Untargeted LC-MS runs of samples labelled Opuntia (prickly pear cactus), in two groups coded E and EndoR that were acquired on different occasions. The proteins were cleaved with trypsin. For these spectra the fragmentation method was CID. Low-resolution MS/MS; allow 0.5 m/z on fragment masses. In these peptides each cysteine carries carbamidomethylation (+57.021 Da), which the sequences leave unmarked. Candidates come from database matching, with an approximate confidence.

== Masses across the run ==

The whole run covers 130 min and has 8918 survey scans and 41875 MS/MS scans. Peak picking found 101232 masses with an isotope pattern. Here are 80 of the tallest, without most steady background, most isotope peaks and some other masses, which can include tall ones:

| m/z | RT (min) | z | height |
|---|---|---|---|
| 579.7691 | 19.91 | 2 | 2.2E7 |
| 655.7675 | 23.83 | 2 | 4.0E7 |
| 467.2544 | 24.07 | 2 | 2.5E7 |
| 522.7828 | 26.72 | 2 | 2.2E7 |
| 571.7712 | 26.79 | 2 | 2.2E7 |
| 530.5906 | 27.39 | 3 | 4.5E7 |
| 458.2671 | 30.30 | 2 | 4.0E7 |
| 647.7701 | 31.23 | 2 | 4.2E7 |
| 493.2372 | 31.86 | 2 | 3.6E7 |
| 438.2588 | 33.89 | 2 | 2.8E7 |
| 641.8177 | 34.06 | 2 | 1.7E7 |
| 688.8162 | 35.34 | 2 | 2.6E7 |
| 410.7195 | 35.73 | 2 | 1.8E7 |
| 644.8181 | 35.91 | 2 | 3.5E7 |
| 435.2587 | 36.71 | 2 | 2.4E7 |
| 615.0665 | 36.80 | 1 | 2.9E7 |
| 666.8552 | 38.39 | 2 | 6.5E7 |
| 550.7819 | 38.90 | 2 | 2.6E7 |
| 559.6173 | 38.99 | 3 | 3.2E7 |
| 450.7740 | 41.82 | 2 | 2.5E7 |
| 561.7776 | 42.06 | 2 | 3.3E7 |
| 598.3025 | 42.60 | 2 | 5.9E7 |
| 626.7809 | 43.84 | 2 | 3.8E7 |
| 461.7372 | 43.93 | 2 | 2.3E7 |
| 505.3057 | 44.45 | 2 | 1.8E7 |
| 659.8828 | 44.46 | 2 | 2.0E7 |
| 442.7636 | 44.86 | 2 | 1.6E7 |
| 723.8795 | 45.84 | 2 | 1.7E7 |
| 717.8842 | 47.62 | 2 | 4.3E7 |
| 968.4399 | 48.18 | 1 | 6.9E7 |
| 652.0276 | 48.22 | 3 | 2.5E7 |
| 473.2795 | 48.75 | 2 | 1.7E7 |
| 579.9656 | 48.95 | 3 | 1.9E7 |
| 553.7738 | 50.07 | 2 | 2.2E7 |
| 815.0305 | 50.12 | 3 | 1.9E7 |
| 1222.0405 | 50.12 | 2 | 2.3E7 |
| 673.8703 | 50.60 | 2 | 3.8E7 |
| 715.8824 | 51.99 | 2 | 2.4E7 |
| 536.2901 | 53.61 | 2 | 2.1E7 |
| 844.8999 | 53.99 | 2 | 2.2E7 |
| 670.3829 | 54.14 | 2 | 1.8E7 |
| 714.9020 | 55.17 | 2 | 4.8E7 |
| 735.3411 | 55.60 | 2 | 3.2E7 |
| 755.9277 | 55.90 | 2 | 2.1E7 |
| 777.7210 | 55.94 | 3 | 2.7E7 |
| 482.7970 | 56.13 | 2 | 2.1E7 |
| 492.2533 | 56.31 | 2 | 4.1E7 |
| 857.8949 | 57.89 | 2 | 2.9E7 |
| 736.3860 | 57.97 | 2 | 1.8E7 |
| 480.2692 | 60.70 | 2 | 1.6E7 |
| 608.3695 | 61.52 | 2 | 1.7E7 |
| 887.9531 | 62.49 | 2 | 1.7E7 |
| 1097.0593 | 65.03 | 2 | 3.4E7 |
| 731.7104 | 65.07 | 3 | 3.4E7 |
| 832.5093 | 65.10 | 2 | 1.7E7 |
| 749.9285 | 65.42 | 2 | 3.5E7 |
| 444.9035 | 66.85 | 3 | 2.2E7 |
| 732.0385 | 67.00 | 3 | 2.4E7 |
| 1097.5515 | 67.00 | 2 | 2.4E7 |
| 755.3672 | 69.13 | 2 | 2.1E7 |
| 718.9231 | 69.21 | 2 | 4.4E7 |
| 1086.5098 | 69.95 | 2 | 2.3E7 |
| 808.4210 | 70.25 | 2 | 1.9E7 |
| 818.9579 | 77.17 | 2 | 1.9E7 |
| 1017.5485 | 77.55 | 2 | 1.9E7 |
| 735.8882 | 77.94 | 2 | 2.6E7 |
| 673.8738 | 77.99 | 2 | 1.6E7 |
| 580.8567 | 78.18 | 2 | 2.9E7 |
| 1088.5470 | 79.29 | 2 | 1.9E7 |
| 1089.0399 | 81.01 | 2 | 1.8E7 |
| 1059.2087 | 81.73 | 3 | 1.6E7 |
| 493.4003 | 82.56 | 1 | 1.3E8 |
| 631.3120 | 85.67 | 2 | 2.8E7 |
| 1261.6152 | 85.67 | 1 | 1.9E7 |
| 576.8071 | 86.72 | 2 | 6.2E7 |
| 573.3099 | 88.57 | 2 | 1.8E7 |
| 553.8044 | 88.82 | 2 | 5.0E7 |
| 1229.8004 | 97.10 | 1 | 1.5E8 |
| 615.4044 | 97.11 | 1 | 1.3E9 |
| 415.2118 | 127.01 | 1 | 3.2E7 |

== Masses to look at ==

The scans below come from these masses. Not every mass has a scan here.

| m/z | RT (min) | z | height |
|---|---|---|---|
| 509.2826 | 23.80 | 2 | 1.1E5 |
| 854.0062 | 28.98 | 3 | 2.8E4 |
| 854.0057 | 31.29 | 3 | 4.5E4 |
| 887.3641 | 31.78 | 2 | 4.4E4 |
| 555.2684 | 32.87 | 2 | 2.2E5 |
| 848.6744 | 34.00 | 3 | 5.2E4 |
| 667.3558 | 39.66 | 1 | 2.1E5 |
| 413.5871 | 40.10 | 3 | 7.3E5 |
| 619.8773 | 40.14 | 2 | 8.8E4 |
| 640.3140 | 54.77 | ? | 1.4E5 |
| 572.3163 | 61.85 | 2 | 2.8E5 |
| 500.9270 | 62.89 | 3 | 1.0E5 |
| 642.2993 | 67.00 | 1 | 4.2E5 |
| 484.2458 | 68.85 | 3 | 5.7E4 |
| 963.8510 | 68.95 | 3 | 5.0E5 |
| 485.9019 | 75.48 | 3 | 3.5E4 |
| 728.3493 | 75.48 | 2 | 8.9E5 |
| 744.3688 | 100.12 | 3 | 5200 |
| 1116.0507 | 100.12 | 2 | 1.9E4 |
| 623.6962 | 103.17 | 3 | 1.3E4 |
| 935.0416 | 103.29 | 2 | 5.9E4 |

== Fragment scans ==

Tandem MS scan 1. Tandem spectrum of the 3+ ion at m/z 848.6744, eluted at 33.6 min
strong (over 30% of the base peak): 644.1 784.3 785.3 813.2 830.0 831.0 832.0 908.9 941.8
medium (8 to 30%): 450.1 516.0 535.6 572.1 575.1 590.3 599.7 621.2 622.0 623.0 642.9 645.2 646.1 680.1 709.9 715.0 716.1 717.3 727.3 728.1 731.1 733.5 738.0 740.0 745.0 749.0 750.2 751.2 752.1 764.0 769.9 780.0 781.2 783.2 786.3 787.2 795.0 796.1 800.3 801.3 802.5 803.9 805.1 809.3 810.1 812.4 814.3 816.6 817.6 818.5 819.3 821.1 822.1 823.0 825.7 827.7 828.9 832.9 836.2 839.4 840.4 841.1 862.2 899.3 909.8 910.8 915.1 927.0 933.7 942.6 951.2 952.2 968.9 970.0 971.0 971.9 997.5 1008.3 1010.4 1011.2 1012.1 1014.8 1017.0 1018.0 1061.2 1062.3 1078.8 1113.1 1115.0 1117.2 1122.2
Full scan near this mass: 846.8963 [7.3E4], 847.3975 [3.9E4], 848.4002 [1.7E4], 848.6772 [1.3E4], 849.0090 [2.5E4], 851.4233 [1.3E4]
Fragment annotation: 644.1 y8, 645.2 y8 isotope, 795.0 b16++, 802.5 y10, 809.3 y19++, 899.3 y11 or a9, 941.8 b20-H2O++, 968.9 y22++, 997.5 y23++
Best candidate: MYQGAGGDM[+15.9949]GGAMDDDGPSAGASGAGPK [weak, 60%]; else MYQGAGGDMGGAM[+15.9949]DDDGPSAGASGAGPK [very weak, 20%]; else M[+15.9949]YQGAGGDMGGAMDDDGPSAGASGAGPK [very weak, 5%]

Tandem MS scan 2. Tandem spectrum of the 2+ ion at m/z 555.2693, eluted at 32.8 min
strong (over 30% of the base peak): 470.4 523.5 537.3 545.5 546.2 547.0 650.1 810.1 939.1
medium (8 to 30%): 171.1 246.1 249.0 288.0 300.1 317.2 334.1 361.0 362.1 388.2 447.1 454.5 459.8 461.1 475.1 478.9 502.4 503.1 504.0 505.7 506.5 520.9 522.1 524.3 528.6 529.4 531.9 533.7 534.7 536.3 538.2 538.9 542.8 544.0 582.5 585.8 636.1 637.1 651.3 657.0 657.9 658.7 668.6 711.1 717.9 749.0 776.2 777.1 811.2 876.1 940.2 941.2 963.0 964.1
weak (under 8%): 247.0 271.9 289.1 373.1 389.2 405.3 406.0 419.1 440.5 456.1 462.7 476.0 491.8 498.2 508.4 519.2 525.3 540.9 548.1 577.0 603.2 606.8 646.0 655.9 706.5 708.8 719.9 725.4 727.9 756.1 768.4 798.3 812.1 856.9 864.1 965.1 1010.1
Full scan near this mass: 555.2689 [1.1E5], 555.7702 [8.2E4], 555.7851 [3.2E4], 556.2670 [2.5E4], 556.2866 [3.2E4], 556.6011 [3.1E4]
Fragment annotation: 171.1 b2, 246.1 y2, 271.9 a3, 300.1 b3 or y3-NH3, 317.2 y3, 388.2 y4, 389.2 y4 isotope, 459.8 b4, 470.4 y8++, 503.1 y5, 505.7 y9++, 546.2 prec-H2O++, 547.0 prec-NH3++, 650.1 y6, 810.1 y7, 811.2 y7 isotope, 864.1 b8, 939.1 y8, 940.2 y8 isotope
Best candidate: VAECFDAAVK [very strong, 99%]

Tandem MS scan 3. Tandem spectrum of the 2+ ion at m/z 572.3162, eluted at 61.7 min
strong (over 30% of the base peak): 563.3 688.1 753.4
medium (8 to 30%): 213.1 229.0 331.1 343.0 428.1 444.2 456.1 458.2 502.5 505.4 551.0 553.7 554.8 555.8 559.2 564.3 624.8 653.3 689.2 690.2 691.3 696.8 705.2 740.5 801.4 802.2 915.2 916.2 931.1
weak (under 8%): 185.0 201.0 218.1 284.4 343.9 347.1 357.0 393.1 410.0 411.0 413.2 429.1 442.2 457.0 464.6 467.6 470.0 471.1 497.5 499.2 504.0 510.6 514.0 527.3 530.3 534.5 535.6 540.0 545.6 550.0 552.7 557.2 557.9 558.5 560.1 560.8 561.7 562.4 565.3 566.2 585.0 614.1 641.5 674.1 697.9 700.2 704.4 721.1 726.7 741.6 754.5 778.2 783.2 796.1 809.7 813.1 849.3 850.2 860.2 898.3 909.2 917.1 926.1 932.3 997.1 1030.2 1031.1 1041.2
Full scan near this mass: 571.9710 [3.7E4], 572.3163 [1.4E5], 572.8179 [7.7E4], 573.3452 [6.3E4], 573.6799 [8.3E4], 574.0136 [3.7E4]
Fragment annotation: 218.1 y2, 229.0 b2, 331.1 y3, 343.0 b3, 428.1 a4, 444.2 y4, 456.1 b4, 457.0 b4 isotope, 458.2 y8++, 557.2 a5, 559.2 y5, 560.1 y5 isotope, 563.3 prec-H2O++, 688.1 y6, 689.2 y6 isotope, 700.2 b6, 801.4 y7, 802.2 y7 isotope
Best candidate: LDNLEDLLAK [very strong, 99%]

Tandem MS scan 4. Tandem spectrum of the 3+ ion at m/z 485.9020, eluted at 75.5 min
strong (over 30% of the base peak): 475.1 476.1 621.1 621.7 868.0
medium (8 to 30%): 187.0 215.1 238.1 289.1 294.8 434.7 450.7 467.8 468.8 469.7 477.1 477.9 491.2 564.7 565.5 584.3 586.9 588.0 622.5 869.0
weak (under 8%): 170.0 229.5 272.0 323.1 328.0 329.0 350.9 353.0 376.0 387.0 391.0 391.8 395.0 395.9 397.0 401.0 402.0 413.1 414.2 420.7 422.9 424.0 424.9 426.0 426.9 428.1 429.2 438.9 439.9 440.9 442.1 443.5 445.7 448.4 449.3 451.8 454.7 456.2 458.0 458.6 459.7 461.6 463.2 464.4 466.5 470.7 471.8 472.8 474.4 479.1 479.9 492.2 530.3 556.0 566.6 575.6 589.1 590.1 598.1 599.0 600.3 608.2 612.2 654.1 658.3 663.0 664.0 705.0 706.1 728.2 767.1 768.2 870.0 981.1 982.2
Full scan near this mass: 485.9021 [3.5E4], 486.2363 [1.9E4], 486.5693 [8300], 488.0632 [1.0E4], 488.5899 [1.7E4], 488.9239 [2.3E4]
Fragment annotation: 187.0 a2, 215.1 b2, 238.1 y3++ or b4++, 289.1 y2, 294.8 y4++, 328.0 b3, 434.7 b7++, 475.1 y3 or b4, 491.2 y7++ or b8++, 564.7 y8++, 584.3 b9++, 588.0 y4, 589.1 y4 isotope, 621.1 y9++, 868.0 b7, 869.0 b7 isotope
Best candidate: DVIFDDYLWNR [very strong, 99%]

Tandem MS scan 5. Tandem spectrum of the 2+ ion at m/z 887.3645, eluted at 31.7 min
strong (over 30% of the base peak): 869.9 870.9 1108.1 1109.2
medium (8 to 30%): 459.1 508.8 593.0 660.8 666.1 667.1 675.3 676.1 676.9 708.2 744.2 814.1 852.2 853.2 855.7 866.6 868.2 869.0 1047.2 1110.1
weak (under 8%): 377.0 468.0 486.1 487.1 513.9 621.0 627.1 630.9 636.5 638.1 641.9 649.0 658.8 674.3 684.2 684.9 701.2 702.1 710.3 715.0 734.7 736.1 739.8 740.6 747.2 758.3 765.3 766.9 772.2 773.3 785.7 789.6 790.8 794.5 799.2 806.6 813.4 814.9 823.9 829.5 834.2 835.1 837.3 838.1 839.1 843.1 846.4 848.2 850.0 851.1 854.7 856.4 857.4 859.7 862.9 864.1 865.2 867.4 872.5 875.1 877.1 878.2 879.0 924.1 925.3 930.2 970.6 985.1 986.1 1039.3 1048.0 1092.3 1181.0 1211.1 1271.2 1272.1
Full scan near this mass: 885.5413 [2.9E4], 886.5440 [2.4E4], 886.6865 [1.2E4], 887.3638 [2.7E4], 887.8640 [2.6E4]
Fragment annotation: 377.0 y3, 486.1 b5-NH3, 593.0 y5, 638.1 a6, 649.0 b6-NH3, 666.1 b6, 708.2 y6, 814.1 y15++, 837.3 y7, 1108.1 y10, 1109.2 y10 isotope
Best candidate: FPSGNYPSSEDSESDR [very strong, 99%]

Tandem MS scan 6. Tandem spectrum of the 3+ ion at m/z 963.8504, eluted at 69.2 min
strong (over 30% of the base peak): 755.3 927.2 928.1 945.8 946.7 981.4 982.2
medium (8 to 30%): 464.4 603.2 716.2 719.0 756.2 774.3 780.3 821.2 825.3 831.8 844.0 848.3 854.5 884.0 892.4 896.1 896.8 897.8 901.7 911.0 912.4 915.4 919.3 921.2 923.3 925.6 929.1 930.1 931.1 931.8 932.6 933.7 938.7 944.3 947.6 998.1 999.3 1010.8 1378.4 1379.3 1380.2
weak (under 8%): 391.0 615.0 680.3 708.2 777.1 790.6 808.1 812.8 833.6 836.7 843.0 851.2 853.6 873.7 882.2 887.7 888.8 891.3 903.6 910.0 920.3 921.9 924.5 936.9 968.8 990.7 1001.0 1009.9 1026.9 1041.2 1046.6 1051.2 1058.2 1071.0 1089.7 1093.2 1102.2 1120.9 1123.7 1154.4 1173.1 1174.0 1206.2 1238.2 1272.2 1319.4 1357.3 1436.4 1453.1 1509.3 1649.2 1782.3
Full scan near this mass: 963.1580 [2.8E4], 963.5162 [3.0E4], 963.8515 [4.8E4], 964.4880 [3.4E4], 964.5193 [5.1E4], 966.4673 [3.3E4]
Fragment annotation: 755.3 b16++, 831.8 y15++, 888.8 y16++, 896.8 y26+++, 981.4 y18++, 1380.2 y27++
Best candidate: MAQGSAPLDGSVLPPSRIVSERQAGLPR [weak, 45%]

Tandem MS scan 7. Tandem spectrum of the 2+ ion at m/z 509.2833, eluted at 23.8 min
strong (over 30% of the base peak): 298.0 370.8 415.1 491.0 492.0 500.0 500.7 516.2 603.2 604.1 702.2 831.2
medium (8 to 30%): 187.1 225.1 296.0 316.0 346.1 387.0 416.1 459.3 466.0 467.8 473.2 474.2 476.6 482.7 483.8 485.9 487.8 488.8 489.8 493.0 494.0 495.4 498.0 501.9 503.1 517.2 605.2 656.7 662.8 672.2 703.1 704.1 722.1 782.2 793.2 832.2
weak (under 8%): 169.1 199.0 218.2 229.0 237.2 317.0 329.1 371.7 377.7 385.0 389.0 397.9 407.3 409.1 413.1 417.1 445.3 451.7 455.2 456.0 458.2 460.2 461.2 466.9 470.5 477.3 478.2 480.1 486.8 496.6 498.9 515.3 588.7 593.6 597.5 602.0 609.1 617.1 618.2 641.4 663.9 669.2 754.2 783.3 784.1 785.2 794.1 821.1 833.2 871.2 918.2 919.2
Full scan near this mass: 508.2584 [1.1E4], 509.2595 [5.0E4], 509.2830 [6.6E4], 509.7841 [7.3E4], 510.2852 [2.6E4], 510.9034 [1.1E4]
Fragment annotation: 169.1 b2-H2O, 187.1 b2, 218.2 y2, 298.0 b3-H2O, 316.0 b3, 329.1 y3-NH3, 346.1 y3, 387.0 a4, 415.1 b4, 459.3 y4, 460.2 y4 isotope, 500.0 prec-H2O++, 516.2 y5, 517.2 y5 isotope, 603.2 y6, 604.1 y6 isotope, 672.2 b7, 702.2 y7, 782.2 b8-H2O, 831.2 y8, 832.2 y8 isotope
Best candidate: VSEVSGIQAK [very strong, 99%]

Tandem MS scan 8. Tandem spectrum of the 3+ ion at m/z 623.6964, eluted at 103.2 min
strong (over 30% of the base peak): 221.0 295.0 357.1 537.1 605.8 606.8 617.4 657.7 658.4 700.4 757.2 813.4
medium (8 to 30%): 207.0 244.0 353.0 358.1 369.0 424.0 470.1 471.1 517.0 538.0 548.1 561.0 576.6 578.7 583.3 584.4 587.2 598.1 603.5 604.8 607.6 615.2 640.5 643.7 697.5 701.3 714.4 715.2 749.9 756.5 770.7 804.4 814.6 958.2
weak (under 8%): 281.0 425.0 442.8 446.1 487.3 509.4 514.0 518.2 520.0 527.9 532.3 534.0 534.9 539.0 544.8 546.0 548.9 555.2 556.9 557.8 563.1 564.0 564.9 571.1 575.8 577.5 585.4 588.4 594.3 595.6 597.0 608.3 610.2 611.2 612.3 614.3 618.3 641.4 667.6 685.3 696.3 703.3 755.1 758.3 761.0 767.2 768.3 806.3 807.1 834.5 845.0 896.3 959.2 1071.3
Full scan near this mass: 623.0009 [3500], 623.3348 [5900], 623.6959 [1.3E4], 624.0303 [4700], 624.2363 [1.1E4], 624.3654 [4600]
Fragment annotation: 244.0 y2, 357.1 y3, 358.1 y3 isotope, 424.0 b4-H2O, 425.0 b4-H2O isotope, 470.1 y4, 555.2 b5, 583.3 y5, 587.2 b11++, 643.7 b12++, 657.7 y12++, 696.3 y6, 700.4 b13++, 714.4 y13++, 749.9 y14++, 757.2 b14++, 804.4 b15-H2O++, 813.4 b15++
Best candidate: EQLAIAEFAEALLIIPK [very strong, 99%]

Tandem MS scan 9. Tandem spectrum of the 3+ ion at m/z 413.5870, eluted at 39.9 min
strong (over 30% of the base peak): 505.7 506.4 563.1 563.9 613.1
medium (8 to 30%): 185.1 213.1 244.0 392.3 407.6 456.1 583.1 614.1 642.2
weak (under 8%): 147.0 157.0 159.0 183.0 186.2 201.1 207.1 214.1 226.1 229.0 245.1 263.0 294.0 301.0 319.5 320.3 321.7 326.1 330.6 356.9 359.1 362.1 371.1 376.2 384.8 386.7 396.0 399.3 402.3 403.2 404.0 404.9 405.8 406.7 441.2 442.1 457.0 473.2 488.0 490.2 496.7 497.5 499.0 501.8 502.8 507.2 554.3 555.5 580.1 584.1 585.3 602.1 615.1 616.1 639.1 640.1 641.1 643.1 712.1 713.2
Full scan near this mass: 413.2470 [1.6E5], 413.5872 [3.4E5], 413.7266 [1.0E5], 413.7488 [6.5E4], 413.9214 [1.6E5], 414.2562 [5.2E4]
Fragment annotation: 201.1 a2, 229.0 b2, 399.3 y7++, 407.6 prec-H2O+++, 505.7 y9++, 563.1 y10++
Best candidate: IDGRPVIEVIK [strong, 95%]

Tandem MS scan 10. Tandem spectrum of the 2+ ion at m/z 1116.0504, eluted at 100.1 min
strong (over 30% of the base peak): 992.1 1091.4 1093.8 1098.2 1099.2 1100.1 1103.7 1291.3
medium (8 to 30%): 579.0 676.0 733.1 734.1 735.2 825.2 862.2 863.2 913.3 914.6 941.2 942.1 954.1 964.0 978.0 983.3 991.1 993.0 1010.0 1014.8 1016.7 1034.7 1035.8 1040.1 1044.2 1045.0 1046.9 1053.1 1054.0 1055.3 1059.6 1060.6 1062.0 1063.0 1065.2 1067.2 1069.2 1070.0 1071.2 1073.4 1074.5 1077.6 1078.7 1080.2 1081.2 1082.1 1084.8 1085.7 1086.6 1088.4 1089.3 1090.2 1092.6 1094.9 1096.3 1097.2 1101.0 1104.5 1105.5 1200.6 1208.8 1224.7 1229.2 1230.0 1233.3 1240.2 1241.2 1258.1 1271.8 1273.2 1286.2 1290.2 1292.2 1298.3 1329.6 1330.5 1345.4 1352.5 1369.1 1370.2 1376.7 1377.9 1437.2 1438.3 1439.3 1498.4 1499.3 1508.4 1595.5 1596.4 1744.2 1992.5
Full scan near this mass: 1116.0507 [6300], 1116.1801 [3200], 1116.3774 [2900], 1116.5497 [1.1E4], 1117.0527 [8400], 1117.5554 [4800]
Fragment annotation: 579.0 y5, 676.0 y6, 733.1 y7, 862.2 y8, 913.3 a8, 941.2 b8, 942.1 b8 isotope, 991.1 y9, 1059.6 y19++, 1233.3 y11, 1240.2 b11, 1290.2 y12, 1498.4 b13, 1508.4 y14, 1595.5 y15, 1596.4 y15 isotope
Best candidate: LLDFFSAFGEIEEGPLGFDK [strong, 90%]

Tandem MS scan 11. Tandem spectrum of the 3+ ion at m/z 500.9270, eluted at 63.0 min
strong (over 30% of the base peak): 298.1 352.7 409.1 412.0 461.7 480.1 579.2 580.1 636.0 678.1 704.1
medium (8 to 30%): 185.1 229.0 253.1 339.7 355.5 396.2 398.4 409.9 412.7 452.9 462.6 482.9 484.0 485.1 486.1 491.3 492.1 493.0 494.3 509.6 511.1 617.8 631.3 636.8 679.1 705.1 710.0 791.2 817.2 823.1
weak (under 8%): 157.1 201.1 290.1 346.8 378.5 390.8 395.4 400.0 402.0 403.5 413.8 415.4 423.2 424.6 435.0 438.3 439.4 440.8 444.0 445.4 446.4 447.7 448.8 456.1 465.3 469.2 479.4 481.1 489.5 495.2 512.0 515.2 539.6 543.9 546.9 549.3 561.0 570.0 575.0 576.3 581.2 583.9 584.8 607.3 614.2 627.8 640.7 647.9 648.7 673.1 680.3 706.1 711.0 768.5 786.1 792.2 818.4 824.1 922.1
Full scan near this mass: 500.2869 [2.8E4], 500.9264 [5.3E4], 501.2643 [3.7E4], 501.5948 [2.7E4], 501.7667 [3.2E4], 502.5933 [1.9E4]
Fragment annotation: 339.7 y5++, 352.7 b3, 355.5 b6++, 396.2 y6++, 412.0 b7++, 461.7 b8++, 480.1 y3, 481.1 y3 isotope, 484.0 b4, 509.6 y8++, 511.1 b9++, 579.2 y4, 678.1 y5, 679.1 y5 isotope, 710.0 b6, 711.0 b6 isotope, 791.2 y6, 792.2 y6 isotope, 823.1 b7, 824.1 b7 isotope, 922.1 b8
Best candidate: SHQMPELVVFWK [very strong, 99%]

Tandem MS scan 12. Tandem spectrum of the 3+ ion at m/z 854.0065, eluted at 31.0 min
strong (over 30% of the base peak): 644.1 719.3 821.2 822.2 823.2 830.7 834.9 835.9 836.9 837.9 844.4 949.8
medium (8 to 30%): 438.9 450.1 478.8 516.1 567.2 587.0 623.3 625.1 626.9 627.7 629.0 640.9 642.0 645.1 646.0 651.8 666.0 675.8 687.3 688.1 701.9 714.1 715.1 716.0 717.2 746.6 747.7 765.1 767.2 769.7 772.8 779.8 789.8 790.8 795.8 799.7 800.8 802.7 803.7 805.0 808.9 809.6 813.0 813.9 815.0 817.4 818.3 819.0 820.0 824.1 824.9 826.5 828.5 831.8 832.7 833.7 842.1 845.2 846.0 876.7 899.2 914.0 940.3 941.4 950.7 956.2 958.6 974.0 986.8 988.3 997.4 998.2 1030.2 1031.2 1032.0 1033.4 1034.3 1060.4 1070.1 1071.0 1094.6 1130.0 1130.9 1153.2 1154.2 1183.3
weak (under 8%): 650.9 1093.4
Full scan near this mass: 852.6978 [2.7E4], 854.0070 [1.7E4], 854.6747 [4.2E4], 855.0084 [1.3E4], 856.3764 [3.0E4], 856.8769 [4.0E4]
Fragment annotation: 567.2 b5, 644.1 y8, 645.1 y8 isotope, 817.4 y19++, 822.2 b17-H2O++, 940.3 y21++, 949.8 b20-H2O++, 997.4 y23++
Best candidate: M[+15.9949]YQGAGGDMGGAM[+15.9949]DDDGPSAGASGAGPK [weak, 45%]; else M[+15.9949]YQGAGGDM[+15.9949]GGAMDDDGPSAGASGAGPK [weak, 45%]

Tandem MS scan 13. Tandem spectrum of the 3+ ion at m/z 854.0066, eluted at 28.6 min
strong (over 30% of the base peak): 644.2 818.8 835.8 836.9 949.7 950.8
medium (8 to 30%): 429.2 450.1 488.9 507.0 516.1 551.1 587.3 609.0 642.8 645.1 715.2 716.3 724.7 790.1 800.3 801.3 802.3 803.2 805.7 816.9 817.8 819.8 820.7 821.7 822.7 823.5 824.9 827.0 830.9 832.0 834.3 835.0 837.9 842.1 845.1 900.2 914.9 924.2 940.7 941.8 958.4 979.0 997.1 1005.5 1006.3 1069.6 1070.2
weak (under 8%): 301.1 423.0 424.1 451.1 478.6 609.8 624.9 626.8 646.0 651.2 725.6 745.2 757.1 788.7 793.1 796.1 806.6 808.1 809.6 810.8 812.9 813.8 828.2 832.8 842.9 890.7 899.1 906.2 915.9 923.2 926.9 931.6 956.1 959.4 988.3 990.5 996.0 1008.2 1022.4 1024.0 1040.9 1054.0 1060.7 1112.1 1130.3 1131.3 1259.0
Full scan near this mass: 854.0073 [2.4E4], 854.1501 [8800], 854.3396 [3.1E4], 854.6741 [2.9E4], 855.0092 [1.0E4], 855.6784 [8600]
Fragment annotation: 301.1 y3, 423.0 b3, 429.2 y5, 450.1 y11++, 516.1 y6, 551.1 b5, 587.3 y7, 644.2 y8, 645.1 y8 isotope, 651.2 y15++, 715.2 y9, 724.7 y16++, 745.2 b15++, 788.7 y18++, 802.3 y10, 890.7 y20++, 923.2 b19++, 949.7 b20-H2O++, 1005.5 y23++, 1040.9 y24++, 1069.6 y25++, 1130.3 b25++
Best candidate: MYQGAGGDM[+15.9949]GGAM[+15.9949]DDDGPSAGASGAGPK [strong, 95%]

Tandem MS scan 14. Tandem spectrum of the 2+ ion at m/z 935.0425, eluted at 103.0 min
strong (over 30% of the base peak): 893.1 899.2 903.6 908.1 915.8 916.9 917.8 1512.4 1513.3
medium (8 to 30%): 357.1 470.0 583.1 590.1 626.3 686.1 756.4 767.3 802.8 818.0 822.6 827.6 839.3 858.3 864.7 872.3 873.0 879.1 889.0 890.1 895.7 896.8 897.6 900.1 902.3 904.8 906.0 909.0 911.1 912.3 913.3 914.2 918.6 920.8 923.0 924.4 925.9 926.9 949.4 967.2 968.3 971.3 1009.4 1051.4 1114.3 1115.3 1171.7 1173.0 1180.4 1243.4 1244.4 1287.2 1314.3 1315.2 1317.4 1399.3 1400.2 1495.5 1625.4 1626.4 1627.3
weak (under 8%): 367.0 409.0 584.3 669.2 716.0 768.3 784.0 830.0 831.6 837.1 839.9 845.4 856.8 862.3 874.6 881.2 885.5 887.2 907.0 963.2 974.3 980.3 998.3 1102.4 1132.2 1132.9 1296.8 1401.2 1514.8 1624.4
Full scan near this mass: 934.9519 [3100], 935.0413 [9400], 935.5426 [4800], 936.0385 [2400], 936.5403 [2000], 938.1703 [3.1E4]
The same neutral mass as scan 8, at another charge and at about the same time. The peaks in common include that scan's y3, y4 and y5.
Fragment annotation: 357.1 y3, 470.0 y4, 583.1 y5, 584.3 y5 isotope, 626.3 b6, 767.3 y7, 902.3 b8, 925.9 prec-H2O++, 949.4 y9-H2O, 967.2 y9, 968.3 y9 isotope, 1102.4 b10, 1114.3 y10, 1115.3 y10 isotope, 1243.4 y11, 1244.4 y11 isotope, 1314.3 y12, 1495.5 b14-NH3, 1512.4 b14, 1513.3 b14 isotope
Best candidate: EQLAIAEFAEALLIIPK [very strong, 99%]

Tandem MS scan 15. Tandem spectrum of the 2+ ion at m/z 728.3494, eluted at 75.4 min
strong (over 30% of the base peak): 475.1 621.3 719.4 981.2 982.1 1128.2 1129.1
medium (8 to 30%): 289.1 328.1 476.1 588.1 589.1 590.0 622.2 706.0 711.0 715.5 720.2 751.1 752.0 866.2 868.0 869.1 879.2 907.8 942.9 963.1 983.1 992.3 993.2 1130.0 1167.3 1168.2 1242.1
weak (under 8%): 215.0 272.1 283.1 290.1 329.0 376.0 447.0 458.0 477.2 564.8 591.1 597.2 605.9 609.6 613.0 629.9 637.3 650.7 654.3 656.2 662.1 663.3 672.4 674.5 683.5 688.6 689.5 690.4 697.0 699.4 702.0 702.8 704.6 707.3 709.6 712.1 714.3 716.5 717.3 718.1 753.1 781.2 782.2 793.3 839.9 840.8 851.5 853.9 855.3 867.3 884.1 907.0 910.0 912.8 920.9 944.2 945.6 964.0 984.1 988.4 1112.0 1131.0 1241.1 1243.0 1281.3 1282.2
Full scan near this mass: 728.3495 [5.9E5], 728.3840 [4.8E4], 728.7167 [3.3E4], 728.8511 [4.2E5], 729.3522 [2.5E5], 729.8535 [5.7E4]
Same neutral mass as scan 4, in a different charge state and at about the same time. Recurring here: scan 4's b2, b3, b7, y2, y4 and y9++.
Fragment annotation: 215.0 b2, 289.1 y2, 328.1 b3, 447.0 a4, 475.1 y3 or b4, 588.1 y4, 589.1 y4 isotope, 621.3 y9++, 719.4 prec-H2O++, 751.1 y5, 866.2 y6, 867.3 y6 isotope, 868.0 b7, 869.1 b7 isotope, 963.1 b8-H2O or y7-H2O, 981.2 y7, 1128.2 y8, 1167.3 b9, 1281.3 b10, 1282.2 b10 isotope
Best candidate: DVIFDDYLWNR [very strong, 99%]

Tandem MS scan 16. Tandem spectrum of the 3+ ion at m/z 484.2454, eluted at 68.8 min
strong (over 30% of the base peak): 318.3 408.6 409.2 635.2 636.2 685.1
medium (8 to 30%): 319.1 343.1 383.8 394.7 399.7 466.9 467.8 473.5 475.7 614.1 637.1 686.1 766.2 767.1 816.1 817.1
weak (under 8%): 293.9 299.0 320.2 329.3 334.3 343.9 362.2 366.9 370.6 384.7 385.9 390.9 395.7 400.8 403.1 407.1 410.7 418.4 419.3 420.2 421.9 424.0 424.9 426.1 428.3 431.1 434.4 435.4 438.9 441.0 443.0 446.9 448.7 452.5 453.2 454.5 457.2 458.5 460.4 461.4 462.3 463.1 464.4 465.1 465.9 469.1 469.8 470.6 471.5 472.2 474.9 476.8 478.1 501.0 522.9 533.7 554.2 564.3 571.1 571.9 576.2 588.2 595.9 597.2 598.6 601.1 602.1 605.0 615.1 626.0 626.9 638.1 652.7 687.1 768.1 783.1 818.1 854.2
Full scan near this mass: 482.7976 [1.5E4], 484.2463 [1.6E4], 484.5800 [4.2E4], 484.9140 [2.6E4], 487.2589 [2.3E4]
Fragment annotation: 318.3 y5++, 343.1 b6++, 383.8 y6++, 399.7 b7-H2O++, 407.1 y3, 408.6 b7++, 475.7 y8++, 501.0 b4, 614.1 b5, 615.1 b5 isotope, 635.2 y5, 636.2 y5 isotope, 685.1 b6, 686.1 b6 isotope, 766.2 y6, 816.1 b7
Best candidate: THFDLAMPMFLK [very strong, 99%]

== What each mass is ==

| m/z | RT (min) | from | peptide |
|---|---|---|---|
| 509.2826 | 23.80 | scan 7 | VSEVSGIQAK |
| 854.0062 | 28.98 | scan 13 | MYQGAGGDM[+15.9949]GGAM[+15.9949]DDDGPSAGASGAGPK |
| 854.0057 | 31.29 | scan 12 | M[+15.9949]YQGAGGDMGGAM[+15.9949]DDDGPSAGASGAGPK (site uncertain) |
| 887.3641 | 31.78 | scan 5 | FPSGNYPSSEDSESDR |
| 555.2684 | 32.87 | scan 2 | VAECFDAAVK |
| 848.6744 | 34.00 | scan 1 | MYQGAGGDM[+15.9949]GGAMDDDGPSAGASGAGPK (site uncertain) |
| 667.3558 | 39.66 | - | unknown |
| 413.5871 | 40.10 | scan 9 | IDGRPVIEVIK |
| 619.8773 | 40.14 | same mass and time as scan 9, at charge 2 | IDGRPVIEVIK |
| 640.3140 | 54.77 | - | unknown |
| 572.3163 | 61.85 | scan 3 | LDNLEDLLAK |
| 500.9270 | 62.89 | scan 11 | SHQMPELVVFWK |
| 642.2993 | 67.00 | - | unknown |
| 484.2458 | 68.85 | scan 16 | THFDLAMPMFLK |
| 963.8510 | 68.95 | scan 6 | MAQGSAPLDGSVLPPSRIVSERQAGLPR (only a guess) |
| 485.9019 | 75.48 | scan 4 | DVIFDDYLWNR |
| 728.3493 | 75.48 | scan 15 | DVIFDDYLWNR |
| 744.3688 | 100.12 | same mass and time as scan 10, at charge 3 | LLDFFSAFGEIEEGPLGFDK |
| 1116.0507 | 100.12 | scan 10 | LLDFFSAFGEIEEGPLGFDK |
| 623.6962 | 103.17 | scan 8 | EQLAIAEFAEALLIIPK |
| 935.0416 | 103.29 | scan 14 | EQLAIAEFAEALLIIPK |